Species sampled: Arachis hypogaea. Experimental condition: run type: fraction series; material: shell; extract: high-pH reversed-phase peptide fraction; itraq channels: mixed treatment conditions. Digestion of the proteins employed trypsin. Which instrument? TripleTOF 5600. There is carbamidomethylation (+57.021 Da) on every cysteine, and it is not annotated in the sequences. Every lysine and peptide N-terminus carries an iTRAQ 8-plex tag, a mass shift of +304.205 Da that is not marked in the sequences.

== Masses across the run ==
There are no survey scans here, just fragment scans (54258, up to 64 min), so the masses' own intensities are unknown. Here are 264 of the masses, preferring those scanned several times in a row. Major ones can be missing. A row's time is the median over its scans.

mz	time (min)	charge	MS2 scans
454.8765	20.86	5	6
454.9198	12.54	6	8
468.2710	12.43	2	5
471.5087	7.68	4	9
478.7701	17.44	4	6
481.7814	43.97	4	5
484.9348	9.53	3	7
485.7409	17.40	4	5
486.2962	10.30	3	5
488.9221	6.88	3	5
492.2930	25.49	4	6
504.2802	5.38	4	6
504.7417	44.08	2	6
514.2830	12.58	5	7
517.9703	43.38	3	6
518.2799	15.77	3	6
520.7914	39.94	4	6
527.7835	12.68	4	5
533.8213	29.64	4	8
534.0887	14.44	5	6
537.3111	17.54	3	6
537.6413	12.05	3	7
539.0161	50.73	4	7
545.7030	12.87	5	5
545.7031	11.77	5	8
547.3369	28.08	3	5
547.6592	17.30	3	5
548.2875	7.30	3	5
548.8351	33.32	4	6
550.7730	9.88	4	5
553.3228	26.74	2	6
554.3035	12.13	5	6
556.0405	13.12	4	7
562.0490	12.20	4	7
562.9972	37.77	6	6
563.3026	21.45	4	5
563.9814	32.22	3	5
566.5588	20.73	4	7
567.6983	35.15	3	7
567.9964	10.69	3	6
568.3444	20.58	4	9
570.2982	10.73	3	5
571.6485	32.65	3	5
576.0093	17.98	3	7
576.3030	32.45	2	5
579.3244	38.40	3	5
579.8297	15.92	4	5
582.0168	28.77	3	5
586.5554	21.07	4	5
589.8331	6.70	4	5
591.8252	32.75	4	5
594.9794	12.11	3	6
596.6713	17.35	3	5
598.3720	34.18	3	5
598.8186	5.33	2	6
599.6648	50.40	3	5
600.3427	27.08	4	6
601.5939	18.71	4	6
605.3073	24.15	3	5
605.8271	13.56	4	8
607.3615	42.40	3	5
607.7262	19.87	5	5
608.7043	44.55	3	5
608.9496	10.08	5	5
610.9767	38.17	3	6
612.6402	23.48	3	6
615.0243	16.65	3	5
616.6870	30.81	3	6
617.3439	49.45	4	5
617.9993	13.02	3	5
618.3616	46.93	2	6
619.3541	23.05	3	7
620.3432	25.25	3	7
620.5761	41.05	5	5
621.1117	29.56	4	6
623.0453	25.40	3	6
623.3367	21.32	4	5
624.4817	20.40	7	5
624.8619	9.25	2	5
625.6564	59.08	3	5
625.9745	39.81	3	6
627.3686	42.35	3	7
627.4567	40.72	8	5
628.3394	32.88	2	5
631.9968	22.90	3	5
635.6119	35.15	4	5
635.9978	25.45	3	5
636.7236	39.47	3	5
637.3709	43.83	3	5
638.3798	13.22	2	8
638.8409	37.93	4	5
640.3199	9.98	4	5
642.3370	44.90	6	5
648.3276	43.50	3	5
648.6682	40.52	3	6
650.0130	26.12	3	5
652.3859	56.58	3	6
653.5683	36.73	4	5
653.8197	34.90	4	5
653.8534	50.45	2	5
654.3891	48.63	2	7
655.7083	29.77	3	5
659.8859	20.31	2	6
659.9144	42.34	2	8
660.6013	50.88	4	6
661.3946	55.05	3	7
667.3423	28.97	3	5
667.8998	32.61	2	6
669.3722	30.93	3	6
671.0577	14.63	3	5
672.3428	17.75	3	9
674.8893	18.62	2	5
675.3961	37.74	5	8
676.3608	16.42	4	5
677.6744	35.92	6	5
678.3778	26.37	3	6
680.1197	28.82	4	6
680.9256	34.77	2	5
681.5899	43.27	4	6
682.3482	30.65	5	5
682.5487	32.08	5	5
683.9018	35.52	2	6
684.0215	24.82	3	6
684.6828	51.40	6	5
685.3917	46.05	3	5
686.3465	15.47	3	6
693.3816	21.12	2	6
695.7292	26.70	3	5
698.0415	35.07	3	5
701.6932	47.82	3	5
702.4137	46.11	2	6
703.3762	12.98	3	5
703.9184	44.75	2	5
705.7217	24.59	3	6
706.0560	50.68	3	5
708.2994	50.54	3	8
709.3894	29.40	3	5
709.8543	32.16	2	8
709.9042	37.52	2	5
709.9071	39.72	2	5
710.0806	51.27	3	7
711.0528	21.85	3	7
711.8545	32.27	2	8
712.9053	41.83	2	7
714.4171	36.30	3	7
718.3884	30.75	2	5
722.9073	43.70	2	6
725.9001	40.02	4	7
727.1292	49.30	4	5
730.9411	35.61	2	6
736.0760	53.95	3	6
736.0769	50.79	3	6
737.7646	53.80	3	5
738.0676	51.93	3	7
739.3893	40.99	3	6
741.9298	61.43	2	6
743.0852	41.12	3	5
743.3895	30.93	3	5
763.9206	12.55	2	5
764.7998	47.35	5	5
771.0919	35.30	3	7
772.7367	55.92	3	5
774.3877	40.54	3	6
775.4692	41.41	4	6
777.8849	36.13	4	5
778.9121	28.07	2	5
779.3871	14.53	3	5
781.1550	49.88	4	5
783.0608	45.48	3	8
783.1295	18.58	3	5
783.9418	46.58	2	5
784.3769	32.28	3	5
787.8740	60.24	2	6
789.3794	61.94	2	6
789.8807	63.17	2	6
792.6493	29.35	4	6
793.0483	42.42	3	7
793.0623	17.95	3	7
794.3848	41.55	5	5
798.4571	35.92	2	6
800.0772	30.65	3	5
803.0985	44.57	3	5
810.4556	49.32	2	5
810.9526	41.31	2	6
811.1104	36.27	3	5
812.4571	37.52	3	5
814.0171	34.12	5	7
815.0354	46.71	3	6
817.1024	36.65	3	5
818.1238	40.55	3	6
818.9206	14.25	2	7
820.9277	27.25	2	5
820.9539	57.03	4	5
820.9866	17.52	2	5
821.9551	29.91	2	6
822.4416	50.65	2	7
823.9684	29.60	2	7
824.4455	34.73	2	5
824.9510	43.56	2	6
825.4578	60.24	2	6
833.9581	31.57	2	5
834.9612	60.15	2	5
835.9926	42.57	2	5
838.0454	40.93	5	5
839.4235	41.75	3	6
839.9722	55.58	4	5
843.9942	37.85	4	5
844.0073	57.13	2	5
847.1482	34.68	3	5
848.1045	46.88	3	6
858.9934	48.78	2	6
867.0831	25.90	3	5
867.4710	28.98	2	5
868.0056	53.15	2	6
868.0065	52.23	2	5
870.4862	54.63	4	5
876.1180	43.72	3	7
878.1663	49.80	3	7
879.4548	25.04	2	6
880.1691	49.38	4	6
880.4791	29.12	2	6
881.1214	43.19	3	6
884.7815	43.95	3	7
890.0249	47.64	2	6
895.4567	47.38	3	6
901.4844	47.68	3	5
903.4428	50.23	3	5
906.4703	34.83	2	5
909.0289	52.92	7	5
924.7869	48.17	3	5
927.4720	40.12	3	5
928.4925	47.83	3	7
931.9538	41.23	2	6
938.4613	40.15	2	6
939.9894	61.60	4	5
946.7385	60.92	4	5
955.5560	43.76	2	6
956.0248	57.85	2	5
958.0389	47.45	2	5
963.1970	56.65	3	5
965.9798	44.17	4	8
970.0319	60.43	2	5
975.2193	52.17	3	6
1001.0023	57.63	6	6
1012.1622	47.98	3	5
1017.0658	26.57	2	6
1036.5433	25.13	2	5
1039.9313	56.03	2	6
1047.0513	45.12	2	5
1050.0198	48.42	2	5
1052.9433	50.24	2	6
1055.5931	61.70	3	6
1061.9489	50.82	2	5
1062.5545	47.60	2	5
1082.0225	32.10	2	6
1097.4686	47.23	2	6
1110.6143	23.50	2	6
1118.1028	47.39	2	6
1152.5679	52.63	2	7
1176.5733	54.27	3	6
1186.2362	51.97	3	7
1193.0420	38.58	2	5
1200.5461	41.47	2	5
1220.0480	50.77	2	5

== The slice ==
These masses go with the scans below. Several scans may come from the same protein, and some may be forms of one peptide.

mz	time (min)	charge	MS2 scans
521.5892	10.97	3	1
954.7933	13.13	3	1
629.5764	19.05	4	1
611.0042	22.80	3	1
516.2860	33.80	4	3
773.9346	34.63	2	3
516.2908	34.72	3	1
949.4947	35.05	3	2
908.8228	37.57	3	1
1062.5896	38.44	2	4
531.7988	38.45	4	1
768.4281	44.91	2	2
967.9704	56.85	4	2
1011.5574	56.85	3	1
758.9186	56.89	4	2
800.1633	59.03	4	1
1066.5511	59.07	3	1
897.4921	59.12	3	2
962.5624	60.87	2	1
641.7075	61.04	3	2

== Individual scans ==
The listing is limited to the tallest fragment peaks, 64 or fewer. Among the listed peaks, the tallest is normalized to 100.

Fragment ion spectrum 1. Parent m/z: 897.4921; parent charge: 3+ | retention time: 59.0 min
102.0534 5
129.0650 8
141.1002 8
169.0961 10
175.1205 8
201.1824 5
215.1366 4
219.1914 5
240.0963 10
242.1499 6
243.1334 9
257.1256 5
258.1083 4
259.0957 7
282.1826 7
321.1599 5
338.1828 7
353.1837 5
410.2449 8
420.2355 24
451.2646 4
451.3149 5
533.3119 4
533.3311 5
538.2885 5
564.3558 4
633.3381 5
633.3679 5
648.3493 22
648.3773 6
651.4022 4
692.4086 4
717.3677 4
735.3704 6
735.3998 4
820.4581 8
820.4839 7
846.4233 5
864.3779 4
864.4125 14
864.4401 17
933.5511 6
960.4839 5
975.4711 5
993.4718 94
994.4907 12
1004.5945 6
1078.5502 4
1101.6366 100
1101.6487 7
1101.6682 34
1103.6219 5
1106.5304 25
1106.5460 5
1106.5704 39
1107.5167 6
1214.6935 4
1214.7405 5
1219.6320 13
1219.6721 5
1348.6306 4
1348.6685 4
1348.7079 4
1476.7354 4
Identified fragments: 175.1205 y1 +R, 338.1828 y2 +Y, 451.2646 y3 +L, 564.3558 y4 +L, 692.4086 y5 +Q, 820.4581 y6 +Q, 933.5511 y7 +L, 1004.5945 y8 +A, 1101.6366 y9 +P, 1214.7405 y10 +L, 420.2355 b1 +D, 533.3311 b2 +L, 648.3493 b3 +D, 735.3704 b4 +S, 864.4125 b5 +E, 993.4718 b6 +E, 1106.5460 b7 +L, 1219.6320 b8 +L, 1348.6685 b9 +E, 1476.7354 b10 +Q, 321.1599 y2-NH3, 717.3677 b4-H2O, 846.4233 b5-H2O, 975.4711 b6-H2O, 1078.5502 a7, 141.1002 internal PA-CO, 169.0961 internal PA, 215.1366 internal EL-CO, 240.0963 internal EQ-H2O, 242.1499 internal QL, 243.1334 internal EL, 257.1256 internal QQ, 258.1083 internal EQ, 282.1826 internal LPA, 102.0534 E immonium
Sequence: DLDSEELLEQLPALQQLLYR (prob. 99%)

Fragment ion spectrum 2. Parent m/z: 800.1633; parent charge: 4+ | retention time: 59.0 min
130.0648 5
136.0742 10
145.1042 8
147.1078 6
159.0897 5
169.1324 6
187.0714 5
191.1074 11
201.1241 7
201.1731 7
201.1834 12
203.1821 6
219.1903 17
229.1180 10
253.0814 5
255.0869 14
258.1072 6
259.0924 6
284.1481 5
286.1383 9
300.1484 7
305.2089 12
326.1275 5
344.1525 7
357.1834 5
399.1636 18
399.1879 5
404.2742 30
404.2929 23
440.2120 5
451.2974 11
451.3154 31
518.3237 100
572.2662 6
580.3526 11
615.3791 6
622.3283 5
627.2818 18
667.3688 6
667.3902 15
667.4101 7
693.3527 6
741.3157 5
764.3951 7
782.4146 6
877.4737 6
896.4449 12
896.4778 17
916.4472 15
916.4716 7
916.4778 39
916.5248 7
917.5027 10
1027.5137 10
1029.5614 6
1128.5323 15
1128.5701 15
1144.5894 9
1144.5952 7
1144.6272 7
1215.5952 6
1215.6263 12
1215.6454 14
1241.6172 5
Identified fragments: 451.3154 y1 +K, 580.3526 y2 +E, 667.3902 y3 +S, 782.4146 y4 +D, 896.4778 y5 +N, 1027.5137 y6 +M, 1128.5323 y7 +T, 1241.6172 y8 +L, 404.2742 b1 +V, 518.3237 b2 +N, 615.3791 b3 +P, 916.4778 b5 +WD, 1029.5614 b6 +I, 1144.5952 b7 +D, 1215.6263 b8 +A, 764.3951 y4-H2O, 440.2120 y5-NH3^2, 187.0714 internal DA, 201.1241 internal DI-CO, 229.1180 internal DI, 258.1072 internal ADA, 286.1383 internal DAV, 399.1636 internal PWD, 159.0897 W immonium, 305.2089 tag ion
Sequence: VNPWDIDAVADALNSALTMNDSEK (prob. 99%)

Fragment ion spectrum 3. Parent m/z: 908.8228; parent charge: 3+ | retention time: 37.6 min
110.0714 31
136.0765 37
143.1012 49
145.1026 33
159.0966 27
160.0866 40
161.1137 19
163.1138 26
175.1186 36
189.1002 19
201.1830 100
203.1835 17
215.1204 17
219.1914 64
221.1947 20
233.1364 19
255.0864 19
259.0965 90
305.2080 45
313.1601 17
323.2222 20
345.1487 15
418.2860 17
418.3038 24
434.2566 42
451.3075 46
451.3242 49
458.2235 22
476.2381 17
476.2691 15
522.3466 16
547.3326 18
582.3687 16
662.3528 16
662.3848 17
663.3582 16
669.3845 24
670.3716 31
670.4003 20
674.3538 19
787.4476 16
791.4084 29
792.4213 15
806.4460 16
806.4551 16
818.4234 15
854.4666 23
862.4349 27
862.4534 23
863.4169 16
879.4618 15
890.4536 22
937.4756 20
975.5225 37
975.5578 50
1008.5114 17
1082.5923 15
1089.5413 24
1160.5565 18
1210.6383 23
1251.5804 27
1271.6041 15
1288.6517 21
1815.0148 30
Identified fragments: 175.1186 y1 +R, 674.3538 y6, 787.4476 y7 +L, 975.5225 y9 +MG, 1089.5413 y10 +N, 1288.6517 y12 +QA, 670.3716 b3 +HID, 854.4666 b5 +PS, 1082.5923 b7 +VE, 1210.6383 b8 +Q, 662.3528 b9^2 +I, 1271.6041 y12-NH3, 110.0714 H immonium
Sequence: HIDPSVEQIIQANMGLNTVQGR (prob. 98%)

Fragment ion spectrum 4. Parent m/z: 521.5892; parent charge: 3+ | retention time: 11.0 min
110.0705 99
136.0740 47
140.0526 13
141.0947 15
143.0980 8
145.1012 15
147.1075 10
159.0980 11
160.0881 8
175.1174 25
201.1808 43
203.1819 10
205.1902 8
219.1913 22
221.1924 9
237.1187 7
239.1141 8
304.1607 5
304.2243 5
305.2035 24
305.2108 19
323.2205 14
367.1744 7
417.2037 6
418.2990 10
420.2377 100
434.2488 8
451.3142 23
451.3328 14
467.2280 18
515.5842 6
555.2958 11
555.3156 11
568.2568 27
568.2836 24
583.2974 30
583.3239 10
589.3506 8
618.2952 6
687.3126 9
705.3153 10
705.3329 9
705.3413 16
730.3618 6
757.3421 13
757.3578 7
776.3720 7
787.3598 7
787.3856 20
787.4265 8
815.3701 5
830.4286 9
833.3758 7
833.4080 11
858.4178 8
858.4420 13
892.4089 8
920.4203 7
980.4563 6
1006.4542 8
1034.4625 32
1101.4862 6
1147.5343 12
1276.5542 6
Identified fragments: 175.1174 y1 +R, 304.1607 y2 +E, 467.2280 y3 +Y, 568.2836 y4 +T, 705.3329 y5 +H, 776.3720 y6 +A, 833.3758 y7 +G, 417.2037 y7^2, 980.4563 y8 +F, 420.2377 b1 +D, 583.2974 b2 +Y, 730.3618 b3 +F, 787.3856 b4 +G, 858.4178 b5 +A, 687.3126 y5-H2O, 815.3701 y7-H2O, 555.3156 a2, 830.4286 a5, 515.5842 parent-H2O^3, 239.1141 internal HT, 110.0705 H immonium, 136.0740 Y immonium, 305.2108 tag ion
Sequence: DYFGAHTYER (prob. 99%)

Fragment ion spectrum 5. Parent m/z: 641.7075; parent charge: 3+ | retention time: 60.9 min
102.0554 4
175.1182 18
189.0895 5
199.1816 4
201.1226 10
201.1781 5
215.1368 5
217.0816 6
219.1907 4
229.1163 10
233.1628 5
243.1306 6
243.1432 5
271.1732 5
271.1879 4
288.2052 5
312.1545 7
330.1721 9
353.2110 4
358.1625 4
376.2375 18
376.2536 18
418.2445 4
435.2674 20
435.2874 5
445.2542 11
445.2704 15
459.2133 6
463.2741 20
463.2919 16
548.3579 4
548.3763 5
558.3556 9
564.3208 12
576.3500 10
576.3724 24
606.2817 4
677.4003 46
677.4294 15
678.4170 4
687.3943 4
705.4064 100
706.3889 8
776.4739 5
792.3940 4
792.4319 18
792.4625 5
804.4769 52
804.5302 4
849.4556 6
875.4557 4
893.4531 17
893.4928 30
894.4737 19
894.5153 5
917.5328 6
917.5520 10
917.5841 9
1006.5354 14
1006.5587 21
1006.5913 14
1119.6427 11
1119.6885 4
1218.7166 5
Identified fragments: 175.1182 y1 +R, 288.2052 y2 +L, 435.2674 y3 +F, 564.3208 y4 +E, 677.4003 y5 +L, 792.4319 y6 +D, 1006.5587 y8 +IT, 1119.6427 y9 +L, 1218.7166 y10 +V, 376.2536 b1 +A, 463.2741 b2 +S, 576.3724 b3 +L, 705.4064 b4 +E, 804.4769 b5 +V, 917.5520 b6 +L, 271.1732 y2-NH3, 418.2445 y3-NH3, 875.4557 y7-H2O, 445.2704 b2-H2O, 558.3556 b3-H2O, 687.3943 b4-H2O, 435.2874 a2, 548.3763 a3, 201.1226 internal SL, 217.0816 internal TD, 358.1625 internal DLE, 102.0554 E immonium
Sequence: ASLEVLITDLEFLR (prob. 99%)

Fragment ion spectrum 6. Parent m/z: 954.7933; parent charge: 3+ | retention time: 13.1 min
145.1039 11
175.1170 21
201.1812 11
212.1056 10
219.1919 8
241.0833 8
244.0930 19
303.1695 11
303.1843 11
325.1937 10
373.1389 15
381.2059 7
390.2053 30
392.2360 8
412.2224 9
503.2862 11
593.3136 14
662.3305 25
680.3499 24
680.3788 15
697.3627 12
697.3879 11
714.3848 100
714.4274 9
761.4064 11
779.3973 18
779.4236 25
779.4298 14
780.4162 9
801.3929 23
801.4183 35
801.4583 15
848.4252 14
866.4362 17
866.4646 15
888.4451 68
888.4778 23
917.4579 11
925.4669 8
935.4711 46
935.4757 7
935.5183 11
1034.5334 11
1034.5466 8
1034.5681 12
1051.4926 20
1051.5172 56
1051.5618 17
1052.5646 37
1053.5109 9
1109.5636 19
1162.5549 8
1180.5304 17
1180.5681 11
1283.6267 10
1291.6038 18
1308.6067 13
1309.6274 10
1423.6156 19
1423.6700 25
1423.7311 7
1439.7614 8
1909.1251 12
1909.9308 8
Identified fragments: 175.1170 y1 +R, 390.2053 y3 +SQ, 503.2862 y4 +L, 714.3848 y6 +PN, 801.4183 y7 +S, 888.4451 y8 +S, 1051.5172 y9 +Y, 1180.5681 y10 +E, 1308.6067 y11 +Q, 1423.6700 y12 +D, 392.2360 b1 +S, 593.3136 b3 +NS, 680.3499 b4 +S, 779.4236 b5 +V, 866.4646 b6 +S, 1052.5646 b8 +SV, 1109.5636 b9 +G, 1283.6267 b11 +SS, 697.3627 y6-NH3, 1162.5549 y10-H2O, 1291.6038 y11-NH3, 662.3305 b4-H2O, 761.4064 b5-H2O, 848.4252 b6-H2O, 935.4757 b7-H2O, 1034.5466 b8-H2O, 244.0930 internal DQ
Sequence: SNSSVSSVGSSGVDQEYSSPNLSQR (prob. 99%)

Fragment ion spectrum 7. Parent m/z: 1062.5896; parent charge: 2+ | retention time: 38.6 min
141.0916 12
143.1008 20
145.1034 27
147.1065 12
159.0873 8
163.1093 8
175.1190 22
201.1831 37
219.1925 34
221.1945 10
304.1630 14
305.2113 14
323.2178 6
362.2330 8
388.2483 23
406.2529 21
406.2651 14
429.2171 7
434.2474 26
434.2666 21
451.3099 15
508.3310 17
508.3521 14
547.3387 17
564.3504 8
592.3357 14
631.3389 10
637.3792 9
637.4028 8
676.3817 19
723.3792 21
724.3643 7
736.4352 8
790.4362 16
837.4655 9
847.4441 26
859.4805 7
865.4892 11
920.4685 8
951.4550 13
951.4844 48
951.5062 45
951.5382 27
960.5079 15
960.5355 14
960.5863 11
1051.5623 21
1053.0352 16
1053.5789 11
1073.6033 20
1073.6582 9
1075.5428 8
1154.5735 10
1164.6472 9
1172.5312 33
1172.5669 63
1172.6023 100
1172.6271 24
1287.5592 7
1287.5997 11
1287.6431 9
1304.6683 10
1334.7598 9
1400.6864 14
Identified fragments: 451.3099 y1 +K, 508.3310 y2 +G, 637.3792 y3 +E, 865.4892 y5 +EV, 1051.5623 y6 +W, 1164.6472 y7 +L, 1334.7598 y9 +GI, 434.2474 b1 +E, 547.3387 b2 +I, 676.3817 b3 +E, 790.4362 b4 +N, 847.4441 b5 +G, 960.5355 b6 +I, 1073.6033 b7 +L, 837.4655 y12-NH3^2, 406.2651 a1, 1053.5789 parent-H2O^2, 305.2113 tag ion
Sequence: EIENGILWEVEGK (prob. 99%)
Probable co-eluting peptide: TWMLDPSEVEVVEER (2+, m/z 1062.04): 175.1190 y1, 592.3357 b2, 631.3389 y5, 723.3792 b3, 951.4844 b5, 1172.5669 y10, 1287.5997 y11, 1400.6864 y12

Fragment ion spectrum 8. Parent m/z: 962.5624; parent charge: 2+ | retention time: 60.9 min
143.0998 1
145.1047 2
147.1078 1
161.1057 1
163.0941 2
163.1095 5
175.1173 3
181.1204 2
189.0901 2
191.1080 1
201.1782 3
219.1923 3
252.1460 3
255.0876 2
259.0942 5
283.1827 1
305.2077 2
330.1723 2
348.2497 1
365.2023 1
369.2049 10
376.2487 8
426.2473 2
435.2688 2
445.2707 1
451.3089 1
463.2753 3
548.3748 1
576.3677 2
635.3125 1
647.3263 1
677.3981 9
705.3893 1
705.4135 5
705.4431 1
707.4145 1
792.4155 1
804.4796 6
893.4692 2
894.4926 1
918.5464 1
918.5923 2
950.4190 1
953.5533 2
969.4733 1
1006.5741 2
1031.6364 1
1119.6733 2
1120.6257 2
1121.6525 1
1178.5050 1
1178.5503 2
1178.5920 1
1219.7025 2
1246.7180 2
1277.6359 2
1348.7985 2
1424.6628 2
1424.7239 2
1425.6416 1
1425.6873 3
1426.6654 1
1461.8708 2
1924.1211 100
Identified fragments: 175.1173 y1 +R, 435.2688 y3 +FL, 677.3981 y5 +LE, 792.4155 y6 +D, 893.4692 y7 +T, 1006.5741 y8 +I, 376.2487 b1 +A, 463.2753 b2 +S, 576.3677 b3 +L, 705.4135 b4 +E, 804.4796 b5 +V, 1246.7180 b9, 445.2707 b2-H2O, 348.2497 a1, 548.3748 a3, 953.5533 parent-NH3^2
Sequence: ASLEVLITDLEFLR via the M+1 peak (prob. 99%)

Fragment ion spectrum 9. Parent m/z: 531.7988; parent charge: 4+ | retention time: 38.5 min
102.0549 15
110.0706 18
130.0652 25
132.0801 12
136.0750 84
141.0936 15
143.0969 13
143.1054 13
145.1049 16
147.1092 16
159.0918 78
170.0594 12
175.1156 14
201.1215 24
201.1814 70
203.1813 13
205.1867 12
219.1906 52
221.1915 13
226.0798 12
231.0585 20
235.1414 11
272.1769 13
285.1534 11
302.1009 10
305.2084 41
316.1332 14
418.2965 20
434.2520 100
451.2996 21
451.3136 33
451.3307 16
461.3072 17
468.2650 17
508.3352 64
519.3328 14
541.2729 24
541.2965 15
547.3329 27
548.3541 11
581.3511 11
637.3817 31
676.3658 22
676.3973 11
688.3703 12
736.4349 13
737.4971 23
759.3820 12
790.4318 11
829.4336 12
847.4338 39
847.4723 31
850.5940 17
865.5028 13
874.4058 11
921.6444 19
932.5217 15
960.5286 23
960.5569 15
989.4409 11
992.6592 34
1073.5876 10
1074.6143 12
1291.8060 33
Same neutral mass as scan 7, at another charge and at about the same time. Recurring here: scan 7's b4, b5, b6, b7, y1, y2, y3 and y5.
Identified fragments: 451.3136 y1 +K, 508.3352 y2 +G, 637.3817 y3 +E, 736.4349 y4 +V, 865.5028 y5 +E, 434.2520 b1 +E, 547.3329 b2 +I, 676.3658 b3 +E, 790.4318 b4 +N, 847.4338 b5 +G, 960.5286 b6 +I, 1073.5876 b7 +L, 847.4723 y5-H2O, 829.4336 b5-H2O, 519.3328 a2, 285.1534 internal NGI, 102.0549 E immonium, 159.0918 W immonium, 305.2084 tag ion
Sequence: EIENGILWEVEGK (prob. 99%)

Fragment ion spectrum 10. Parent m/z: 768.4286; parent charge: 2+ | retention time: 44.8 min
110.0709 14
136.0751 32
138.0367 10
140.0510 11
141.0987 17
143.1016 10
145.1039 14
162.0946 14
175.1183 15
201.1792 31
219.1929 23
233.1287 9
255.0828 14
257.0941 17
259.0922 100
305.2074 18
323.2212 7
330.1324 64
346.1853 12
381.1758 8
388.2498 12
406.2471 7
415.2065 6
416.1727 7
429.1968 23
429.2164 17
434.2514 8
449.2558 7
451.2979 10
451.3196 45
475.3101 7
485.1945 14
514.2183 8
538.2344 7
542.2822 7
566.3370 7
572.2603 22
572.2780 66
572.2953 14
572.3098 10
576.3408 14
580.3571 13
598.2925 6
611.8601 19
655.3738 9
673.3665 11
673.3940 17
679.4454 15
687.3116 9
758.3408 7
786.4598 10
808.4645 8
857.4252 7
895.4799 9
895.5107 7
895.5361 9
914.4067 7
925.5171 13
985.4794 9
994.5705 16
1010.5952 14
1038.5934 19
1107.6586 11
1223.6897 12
Identified fragments: no ion series assigned
Sequence: no peptide assigned

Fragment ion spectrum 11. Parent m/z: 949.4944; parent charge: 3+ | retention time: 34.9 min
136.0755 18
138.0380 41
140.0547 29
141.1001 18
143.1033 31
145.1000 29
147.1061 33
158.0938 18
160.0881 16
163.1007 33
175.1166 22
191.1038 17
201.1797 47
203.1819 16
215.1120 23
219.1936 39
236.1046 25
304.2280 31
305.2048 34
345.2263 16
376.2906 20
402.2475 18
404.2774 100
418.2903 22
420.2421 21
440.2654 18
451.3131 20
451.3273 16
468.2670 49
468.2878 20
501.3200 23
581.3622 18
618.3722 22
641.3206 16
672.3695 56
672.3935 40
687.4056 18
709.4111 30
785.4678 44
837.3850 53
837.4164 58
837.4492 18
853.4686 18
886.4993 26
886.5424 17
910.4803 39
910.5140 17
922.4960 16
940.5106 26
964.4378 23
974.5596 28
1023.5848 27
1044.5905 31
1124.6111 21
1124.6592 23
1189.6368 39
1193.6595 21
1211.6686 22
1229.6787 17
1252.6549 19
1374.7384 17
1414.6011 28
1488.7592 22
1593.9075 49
Identified fragments: 175.1166 y1 +R, 345.2263 y3 +LG, 402.2475 y4 +G, 501.3200 y5 +V, 672.3695 y7 +GN, 785.4678 y8 +I, 886.4993 y9 +T, 1044.5905 y11 +AS, 1488.7592 y16, 468.2670 b1 +Y, 581.3622 b2 +L, 709.4111 b3 +Q, 853.4686 b5 +SG, 910.4803 b6 +G, 1023.5848 b7 +L, 1124.6111 b8 +T, 1211.6686 b9 +S, 158.0938 y1-NH3, 215.1120 y2-NH3, 1193.6595 b9-H2O, 136.0755 Y immonium
Sequence: YLQSGGLTSFNSGGEASTIGNVGLGR (prob. 99%)

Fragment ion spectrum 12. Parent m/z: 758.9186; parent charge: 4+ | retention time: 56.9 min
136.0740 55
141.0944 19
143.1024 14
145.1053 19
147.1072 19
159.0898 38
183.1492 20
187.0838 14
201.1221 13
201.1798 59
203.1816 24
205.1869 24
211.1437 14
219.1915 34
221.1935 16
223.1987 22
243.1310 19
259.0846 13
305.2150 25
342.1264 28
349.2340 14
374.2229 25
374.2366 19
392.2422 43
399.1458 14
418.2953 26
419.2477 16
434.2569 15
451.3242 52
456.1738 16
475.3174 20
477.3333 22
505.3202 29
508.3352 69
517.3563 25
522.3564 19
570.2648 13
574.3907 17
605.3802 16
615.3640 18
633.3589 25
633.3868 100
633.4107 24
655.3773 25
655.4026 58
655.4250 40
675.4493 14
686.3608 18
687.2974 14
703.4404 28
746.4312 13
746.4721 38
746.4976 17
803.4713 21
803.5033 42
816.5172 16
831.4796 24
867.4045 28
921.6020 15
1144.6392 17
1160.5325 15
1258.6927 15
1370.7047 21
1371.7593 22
Identified fragments: 451.3242 y1 +K, 508.3352 y2 +G, 655.4026 y3 +F, 831.4796 y12^2, 392.2422 b1 +S, 505.3202 b2 +I, 633.3868 b3 +Q, 746.4721 b4 +I, 803.5033 b5 +G, 1371.7593 b10, 477.3333 a2, 456.1738 internal PEDN, 136.0740 Y immonium, 305.2150 tag ion
Sequence: SIQIGPEDNLYIEGFALNVFGK (prob. 90%)

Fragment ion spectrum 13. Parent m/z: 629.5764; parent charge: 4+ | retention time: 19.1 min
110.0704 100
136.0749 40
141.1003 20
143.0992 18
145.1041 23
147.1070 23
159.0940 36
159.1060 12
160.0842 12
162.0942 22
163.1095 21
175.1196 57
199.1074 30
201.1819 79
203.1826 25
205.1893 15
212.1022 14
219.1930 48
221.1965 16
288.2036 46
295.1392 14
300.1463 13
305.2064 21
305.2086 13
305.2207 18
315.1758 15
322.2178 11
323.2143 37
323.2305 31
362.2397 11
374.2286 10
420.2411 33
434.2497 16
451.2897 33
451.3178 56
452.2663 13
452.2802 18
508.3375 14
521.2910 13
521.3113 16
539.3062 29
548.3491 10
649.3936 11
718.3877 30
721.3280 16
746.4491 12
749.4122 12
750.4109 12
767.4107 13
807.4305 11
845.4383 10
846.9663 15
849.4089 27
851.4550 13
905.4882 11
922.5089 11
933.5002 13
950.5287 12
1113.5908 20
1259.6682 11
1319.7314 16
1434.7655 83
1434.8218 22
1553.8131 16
Identified fragments: 451.3178 y1 +K, 746.4491 y4 +GHT, 420.2411 b1 +D, 849.4089 b4 +WQD, 110.0704 H immonium, 159.0940 W immonium
Sequence: DWQDVADTVNALHGHTK (prob. 55%) / something else (prob. 45%)

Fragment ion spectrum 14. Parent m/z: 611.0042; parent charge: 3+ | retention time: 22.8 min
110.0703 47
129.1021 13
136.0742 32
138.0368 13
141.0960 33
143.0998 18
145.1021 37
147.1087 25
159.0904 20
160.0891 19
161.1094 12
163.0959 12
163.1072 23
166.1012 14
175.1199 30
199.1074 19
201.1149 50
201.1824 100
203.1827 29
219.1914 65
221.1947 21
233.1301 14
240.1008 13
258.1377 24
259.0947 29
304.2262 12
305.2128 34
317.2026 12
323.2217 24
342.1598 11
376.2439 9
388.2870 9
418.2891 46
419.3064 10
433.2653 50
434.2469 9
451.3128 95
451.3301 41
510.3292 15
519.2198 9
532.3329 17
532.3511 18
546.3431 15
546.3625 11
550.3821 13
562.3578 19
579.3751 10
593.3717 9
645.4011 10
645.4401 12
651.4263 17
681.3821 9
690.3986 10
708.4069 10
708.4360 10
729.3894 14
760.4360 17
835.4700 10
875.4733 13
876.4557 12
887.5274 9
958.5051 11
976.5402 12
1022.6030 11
Identified fragments: 451.3128 y1 +K, 579.3751 y2 +Q, 708.4069 y3 +E, 418.2891 b1 +L, 532.3329 b2 +N, 760.4360 b4 +LD, 875.4733 b5 +D, 976.5402 b6 +T, 562.3578 y2-NH3, 690.3986 y3-H2O, 958.5051 b6-H2O
Sequence: LNLDDTFEQK (prob. 99%)

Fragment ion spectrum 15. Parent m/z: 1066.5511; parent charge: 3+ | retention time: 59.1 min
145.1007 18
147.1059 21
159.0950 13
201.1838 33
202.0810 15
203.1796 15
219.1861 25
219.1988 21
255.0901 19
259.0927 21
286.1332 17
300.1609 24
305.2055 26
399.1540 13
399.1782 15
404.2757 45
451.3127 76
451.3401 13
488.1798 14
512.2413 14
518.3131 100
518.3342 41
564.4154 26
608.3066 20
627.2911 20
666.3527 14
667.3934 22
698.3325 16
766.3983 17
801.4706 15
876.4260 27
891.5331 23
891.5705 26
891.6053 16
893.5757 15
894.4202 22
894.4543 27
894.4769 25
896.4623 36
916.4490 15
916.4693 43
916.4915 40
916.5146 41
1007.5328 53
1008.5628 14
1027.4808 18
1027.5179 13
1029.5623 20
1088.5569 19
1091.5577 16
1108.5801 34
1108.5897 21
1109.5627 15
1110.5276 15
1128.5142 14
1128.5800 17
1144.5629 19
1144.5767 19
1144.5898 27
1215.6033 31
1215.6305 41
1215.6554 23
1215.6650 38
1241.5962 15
Same neutral mass as scan 2, in a different charge state and at about the same time. The peaks in common include scan 2's b5, b6, b7, b8, y1, y3, y5 and y6.
Identified fragments: 451.3127 y1 +K, 667.3934 y3 +SE, 896.4623 y5 +ND, 1027.5179 y6 +M, 404.2757 b1 +V, 518.3342 b2 +N, 801.4706 b4 +PW, 916.4915 b5 +D, 1029.5623 b6 +I, 1144.5898 b7 +D, 1215.6305 b8 +A, 1110.5276 y7-H2O
Sequence: VNPWDIDAVADALNSALTMNDSEK (prob. 90%)

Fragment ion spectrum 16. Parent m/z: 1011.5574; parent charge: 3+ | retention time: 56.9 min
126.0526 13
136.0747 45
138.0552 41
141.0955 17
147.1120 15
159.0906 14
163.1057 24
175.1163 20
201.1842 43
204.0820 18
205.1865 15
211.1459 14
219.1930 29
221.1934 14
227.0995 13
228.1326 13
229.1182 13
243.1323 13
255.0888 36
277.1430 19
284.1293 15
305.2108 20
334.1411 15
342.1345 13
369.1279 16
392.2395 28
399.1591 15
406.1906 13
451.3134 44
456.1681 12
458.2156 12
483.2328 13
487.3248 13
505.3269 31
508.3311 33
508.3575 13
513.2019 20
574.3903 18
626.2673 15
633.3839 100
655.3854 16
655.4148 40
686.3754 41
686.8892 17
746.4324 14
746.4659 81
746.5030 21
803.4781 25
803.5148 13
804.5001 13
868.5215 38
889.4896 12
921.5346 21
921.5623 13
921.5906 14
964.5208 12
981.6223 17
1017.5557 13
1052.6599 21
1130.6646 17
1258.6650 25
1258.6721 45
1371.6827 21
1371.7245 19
Same neutral mass as scan 12, in a different charge state and at about the same time. Recurring here: that scan's b1, b2, b3, b4, y1, y2 and y3.
Identified fragments: 451.3134 y1 +K, 508.3311 y2 +G, 655.4148 y3 +F, 868.5215 y5 +NV, 981.6223 y6 +L, 1052.6599 y7 +A, 392.2395 b1 +S, 505.3269 b2 +I, 633.3839 b3 +Q, 746.4659 b4 +I, 803.4781 b5 +G, 1258.6650 b9, 1371.7245 b10 +L, 487.3248 b2-H2O, 456.1681 internal PEDN, 136.0747 Y immonium, 305.2108 tag ion
Sequence: SIQIGPEDNLYIEGFALNVFGK (prob. 99%)

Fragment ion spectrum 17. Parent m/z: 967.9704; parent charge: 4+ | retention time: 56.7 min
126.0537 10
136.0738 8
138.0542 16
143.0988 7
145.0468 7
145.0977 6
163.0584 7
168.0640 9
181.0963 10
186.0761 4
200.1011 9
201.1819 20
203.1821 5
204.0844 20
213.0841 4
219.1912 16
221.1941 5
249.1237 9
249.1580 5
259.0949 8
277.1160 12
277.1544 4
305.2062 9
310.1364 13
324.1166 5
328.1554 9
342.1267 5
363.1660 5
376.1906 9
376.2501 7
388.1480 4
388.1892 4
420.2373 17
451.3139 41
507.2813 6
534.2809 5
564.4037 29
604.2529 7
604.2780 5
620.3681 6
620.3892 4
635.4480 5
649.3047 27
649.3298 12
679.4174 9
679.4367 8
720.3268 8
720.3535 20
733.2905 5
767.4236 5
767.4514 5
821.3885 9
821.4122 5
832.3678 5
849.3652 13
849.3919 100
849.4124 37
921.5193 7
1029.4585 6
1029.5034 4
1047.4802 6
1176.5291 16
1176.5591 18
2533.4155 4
Identified fragments: 451.3139 y1 +K, 564.4037 y2 +L, 679.4367 y3 +D, 921.5193 y5 +NQ, 420.2373 b1 +D, 534.2809 b2 +N, 649.3047 b3 +D, 720.3535 b4 +A, 849.3919 b5 +E, 1047.4802 b7 +PT, 1176.5291 b8 +E, 832.3678 b5-NH3, 1029.4585 b7-H2O, 821.3885 a5, 200.1011 internal AQ, 249.1237 internal EF-CO, 249.1580 internal YL-CO, 277.1160 internal EF, 277.1544 internal YL, 363.1660 internal AQY, 136.0738 Y immonium
Sequence: DNDAEPTEFEETAAQYLFDLENTNQDLK (prob. 90%)

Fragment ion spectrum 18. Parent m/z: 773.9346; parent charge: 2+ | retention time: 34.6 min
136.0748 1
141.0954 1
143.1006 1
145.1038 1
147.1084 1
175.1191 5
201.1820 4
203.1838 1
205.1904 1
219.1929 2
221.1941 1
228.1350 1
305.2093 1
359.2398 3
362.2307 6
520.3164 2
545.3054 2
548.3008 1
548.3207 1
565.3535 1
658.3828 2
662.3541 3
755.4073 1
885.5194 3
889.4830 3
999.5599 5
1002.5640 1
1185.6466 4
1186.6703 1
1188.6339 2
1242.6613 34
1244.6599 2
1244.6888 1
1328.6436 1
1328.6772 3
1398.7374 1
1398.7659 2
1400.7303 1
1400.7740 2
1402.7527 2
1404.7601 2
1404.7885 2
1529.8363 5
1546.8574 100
Identified fragments: 175.1191 y1 +R, 359.2398 y3 +LA, 545.3054 y5 +GE, 658.3828 y6 +L, 885.5194 y8 +LN, 999.5599 y9 +N, 1185.6466 y10 +W, 362.2307 b1 +G, 548.3207 b2 +W, 662.3541 b3 +N, 889.4830 b5 +LN, 1002.5640 b6 +L, 1188.6339 b8 +GE, 755.4073 y7-NH3, 520.3164 a2, 1546.8574 parent
Sequence: GWNLNLGELAR (prob. 99%)

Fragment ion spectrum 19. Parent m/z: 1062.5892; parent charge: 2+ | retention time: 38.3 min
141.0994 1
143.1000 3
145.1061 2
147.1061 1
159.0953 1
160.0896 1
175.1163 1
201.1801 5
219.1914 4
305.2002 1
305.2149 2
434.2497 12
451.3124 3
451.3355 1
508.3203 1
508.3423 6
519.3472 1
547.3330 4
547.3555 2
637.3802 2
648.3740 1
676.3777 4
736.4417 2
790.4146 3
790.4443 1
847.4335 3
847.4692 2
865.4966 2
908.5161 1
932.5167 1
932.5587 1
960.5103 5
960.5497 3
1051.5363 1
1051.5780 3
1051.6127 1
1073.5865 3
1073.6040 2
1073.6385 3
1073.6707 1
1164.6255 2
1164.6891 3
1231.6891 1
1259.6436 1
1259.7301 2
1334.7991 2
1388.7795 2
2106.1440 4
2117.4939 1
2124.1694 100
The same precursor as scan 7 and at about the same time. The peaks in common include that scan's b5, b7, y1, y2, y3, y5, y6 and y7.
Identified fragments: 451.3124 y1 +K, 508.3423 y2 +G, 637.3802 y3 +E, 736.4417 y4 +V, 865.4966 y5 +E, 1051.5780 y6 +W, 1164.6255 y7 +L, 434.2497 b1 +E, 547.3330 b2 +I, 676.3777 b3 +E, 790.4146 b4 +N, 847.4335 b5 +G, 960.5103 b6 +I, 1073.6040 b7 +L, 847.4692 y5-H2O, 1259.7301 y8-H2O, 519.3472 a2, 648.3740 a3, 2124.1694 parent
Sequence: EIENGILWEVEGK (prob. 99%)

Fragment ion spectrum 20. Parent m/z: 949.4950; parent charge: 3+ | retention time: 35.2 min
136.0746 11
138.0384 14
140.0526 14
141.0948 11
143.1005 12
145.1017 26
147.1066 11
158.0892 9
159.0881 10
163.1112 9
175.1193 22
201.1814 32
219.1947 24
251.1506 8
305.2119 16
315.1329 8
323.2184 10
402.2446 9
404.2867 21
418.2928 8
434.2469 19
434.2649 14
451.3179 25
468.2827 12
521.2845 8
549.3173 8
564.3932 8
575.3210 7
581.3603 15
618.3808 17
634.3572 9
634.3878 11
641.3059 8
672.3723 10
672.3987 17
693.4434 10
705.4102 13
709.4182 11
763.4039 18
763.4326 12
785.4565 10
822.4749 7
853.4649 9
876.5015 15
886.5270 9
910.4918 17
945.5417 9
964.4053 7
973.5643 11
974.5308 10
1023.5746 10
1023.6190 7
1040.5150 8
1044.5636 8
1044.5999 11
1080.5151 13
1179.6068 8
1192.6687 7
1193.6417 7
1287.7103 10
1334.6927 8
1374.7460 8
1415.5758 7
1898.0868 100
Same precursor as scan 11 and at about the same time. Recurring here: scan 11's b3, b5, b6, b7, y1, y4, y7 and y8.
Identified fragments: 175.1193 y1 +R, 402.2446 y4 +GLG, 672.3723 y7 +GNV, 785.4565 y8 +I, 886.5270 y9 +T, 1044.5636 y11 +AS, 468.2827 b1 +Y, 581.3603 b2 +L, 709.4182 b3 +Q, 853.4649 b5 +SG, 910.4918 b6 +G, 1023.5746 b7 +L, 1193.6417 b9-H2O, 136.0746 Y immonium, 305.2119 tag ion
Sequence: YLQSGGLTSFNSGGEASTIGNVGLGR (prob. 90%)

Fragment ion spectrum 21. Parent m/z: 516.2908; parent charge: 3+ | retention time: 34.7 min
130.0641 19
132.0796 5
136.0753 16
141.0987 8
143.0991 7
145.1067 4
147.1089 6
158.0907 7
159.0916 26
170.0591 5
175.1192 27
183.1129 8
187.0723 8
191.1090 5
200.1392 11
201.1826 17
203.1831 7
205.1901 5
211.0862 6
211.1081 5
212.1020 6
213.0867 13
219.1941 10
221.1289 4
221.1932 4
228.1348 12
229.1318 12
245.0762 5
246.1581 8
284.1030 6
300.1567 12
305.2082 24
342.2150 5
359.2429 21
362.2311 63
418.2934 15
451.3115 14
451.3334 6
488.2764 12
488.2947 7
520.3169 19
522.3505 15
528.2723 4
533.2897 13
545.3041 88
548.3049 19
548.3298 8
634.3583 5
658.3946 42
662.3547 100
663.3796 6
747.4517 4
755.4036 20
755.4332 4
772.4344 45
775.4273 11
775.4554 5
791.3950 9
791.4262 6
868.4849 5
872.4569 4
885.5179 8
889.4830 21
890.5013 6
The same neutral mass as scan 18, at another charge and at about the same time. Shared peaks include that scan's b1, b3, b5, y1, y3, y5, y6 and y8.
Identified fragments: 175.1192 y1 +R, 246.1581 y2 +A, 359.2429 y3 +L, 488.2764 y4 +E, 545.3041 y5 +G, 658.3946 y6 +L, 772.4344 y7 +N, 885.5179 y8 +L, 362.2311 b1 +G, 548.3049 b2 +W, 662.3547 b3 +N, 775.4273 b4 +L, 889.4830 b5 +N, 158.0907 y1-NH3, 229.1318 y2-NH3, 342.2150 y3-NH3, 528.2723 y5-NH3, 755.4036 y7-NH3, 868.4849 y8-NH3, 872.4569 b5-NH3, 520.3169 a2, 634.3583 a3, 187.0723 internal GE, 200.1392 internal NL-CO, 228.1348 internal NL, 300.1567 internal LGE, 159.0916 W immonium
Sequence: GWNLNLGELAR (prob. 99%)

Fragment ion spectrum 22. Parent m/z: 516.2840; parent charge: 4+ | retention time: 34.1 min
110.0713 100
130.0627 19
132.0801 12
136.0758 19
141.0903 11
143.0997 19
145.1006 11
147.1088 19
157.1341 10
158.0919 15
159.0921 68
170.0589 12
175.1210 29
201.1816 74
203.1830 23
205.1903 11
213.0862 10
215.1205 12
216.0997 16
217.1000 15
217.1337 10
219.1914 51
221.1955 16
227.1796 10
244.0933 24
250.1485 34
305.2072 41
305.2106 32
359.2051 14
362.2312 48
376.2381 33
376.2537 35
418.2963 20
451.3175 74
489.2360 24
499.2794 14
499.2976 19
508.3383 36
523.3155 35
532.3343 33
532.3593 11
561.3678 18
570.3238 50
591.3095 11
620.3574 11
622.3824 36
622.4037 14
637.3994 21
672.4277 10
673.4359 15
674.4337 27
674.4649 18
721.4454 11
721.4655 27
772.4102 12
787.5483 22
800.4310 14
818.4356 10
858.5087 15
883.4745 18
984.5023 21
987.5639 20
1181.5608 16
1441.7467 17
Identified fragments: 451.3175 y1 +K, 637.3994 y2 +W, 362.2312 b1 +G, 499.2976 b2 +H, 250.1485 b2^2, 570.3238 b3 +A, 359.2051 b4^2 +F, 818.4356 b5 +T, 591.3095 b8^2 +TFD, 800.4310 b5-H2O, 110.0713 H immonium, 159.0921 W immonium, 305.2106 tag ion
Sequence: GHAFTTFDPFWK (prob. 90%)

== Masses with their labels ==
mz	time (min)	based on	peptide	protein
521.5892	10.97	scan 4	DYFGAHTYER	6-phosphogluconate dehydrogenase, decarboxylating (A0A445DAZ1)
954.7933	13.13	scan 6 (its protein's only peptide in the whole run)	SNSSVSSVGSSGVDQEYSSPNLSQR	a variant or close relative of Protein ROOT HAIR DEFECTIVE 3 homolog (A0A444ZDK8) (rests on one peptide)
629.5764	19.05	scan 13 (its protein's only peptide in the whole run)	DWQDVADTVNALHGHTK (uncertain)	Myb/SANT-like DNA-binding domain-containing protein (A0A444WYR0), if the peptide is right (rests on one peptide)
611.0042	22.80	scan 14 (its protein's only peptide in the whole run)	LNLDDTFEQK	Band 7 domain-containing protein (A0A445B002) (rests on one peptide)
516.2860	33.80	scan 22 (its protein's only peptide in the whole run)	GHAFTTFDPFWK	Photolyase/cryptochrome alpha/beta domain-containing protein (A0A445BIA0) (rests on one peptide)
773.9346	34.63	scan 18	GWNLNLGELAR	a variant or close relative of 6-phosphogluconate dehydrogenase, decarboxylating (A0A445DAZ1)
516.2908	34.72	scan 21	GWNLNLGELAR	a variant or close relative of 6-phosphogluconate dehydrogenase, decarboxylating (A0A445DAZ1)
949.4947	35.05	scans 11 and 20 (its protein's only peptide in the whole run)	YLQSGGLTSFNSGGEASTIGNVGLGR	RNA-binding protein (A0A444XTR9) (rests on one peptide)
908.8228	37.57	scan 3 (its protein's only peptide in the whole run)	HIDPSVEQIIQANMGLNTVQGR	GYF domain-containing protein (A0A445CU22) (rests on one peptide)
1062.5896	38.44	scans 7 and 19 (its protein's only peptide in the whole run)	EIENGILWEVEGK	Translationally-controlled tumor protein homolog (A0A444XKY6) (rests on one peptide)
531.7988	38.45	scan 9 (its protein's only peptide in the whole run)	EIENGILWEVEGK	Translationally-controlled tumor protein homolog (A0A444XKY6) (rests on one peptide)
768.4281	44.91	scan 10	unlabelled	-
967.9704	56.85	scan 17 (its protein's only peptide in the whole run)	DNDAEPTEFEETAAQYLFDLENTNQDLK	40S ribosomal protein S7 (A0A445DA11) (rests on one peptide)
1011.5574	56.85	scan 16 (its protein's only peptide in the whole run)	SIQIGPEDNLYIEGFALNVFGK	Vta1/callose synthase N-terminal domain-containing protein (A0A444YFD5) (rests on one peptide)
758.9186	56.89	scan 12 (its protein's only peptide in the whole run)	SIQIGPEDNLYIEGFALNVFGK	Vta1/callose synthase N-terminal domain-containing protein (A0A444YFD5) (rests on one peptide)
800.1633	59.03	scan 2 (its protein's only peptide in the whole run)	VNPWDIDAVADALNSALTMNDSEK	alpha,alpha-trehalose-phosphate synthase (UDP-forming) (A0A445D852) (rests on one peptide)
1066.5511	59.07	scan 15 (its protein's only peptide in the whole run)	VNPWDIDAVADALNSALTMNDSEK	alpha,alpha-trehalose-phosphate synthase (UDP-forming) (A0A445D852) (rests on one peptide)
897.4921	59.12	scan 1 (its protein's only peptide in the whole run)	DLDSEELLEQLPALQQLLYR	ENTH domain-containing protein (A0A444ZSD6) (rests on one peptide)
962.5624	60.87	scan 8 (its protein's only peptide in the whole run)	ASLEVLITDLEFLR via the M+1 peak	Prefoldin subunit 3 (A0A445AWC4) (rests on one peptide)
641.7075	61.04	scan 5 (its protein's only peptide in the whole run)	ASLEVLITDLEFLR	Prefoldin subunit 3 (A0A445AWC4) (rests on one peptide)

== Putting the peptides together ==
- Scans 4, 18 and 21: 2 peptides of 6-phosphogluconate dehydrogenase, decarboxylating (Ahy_A04g017421, A0A445DAZ1) or of its close relatives.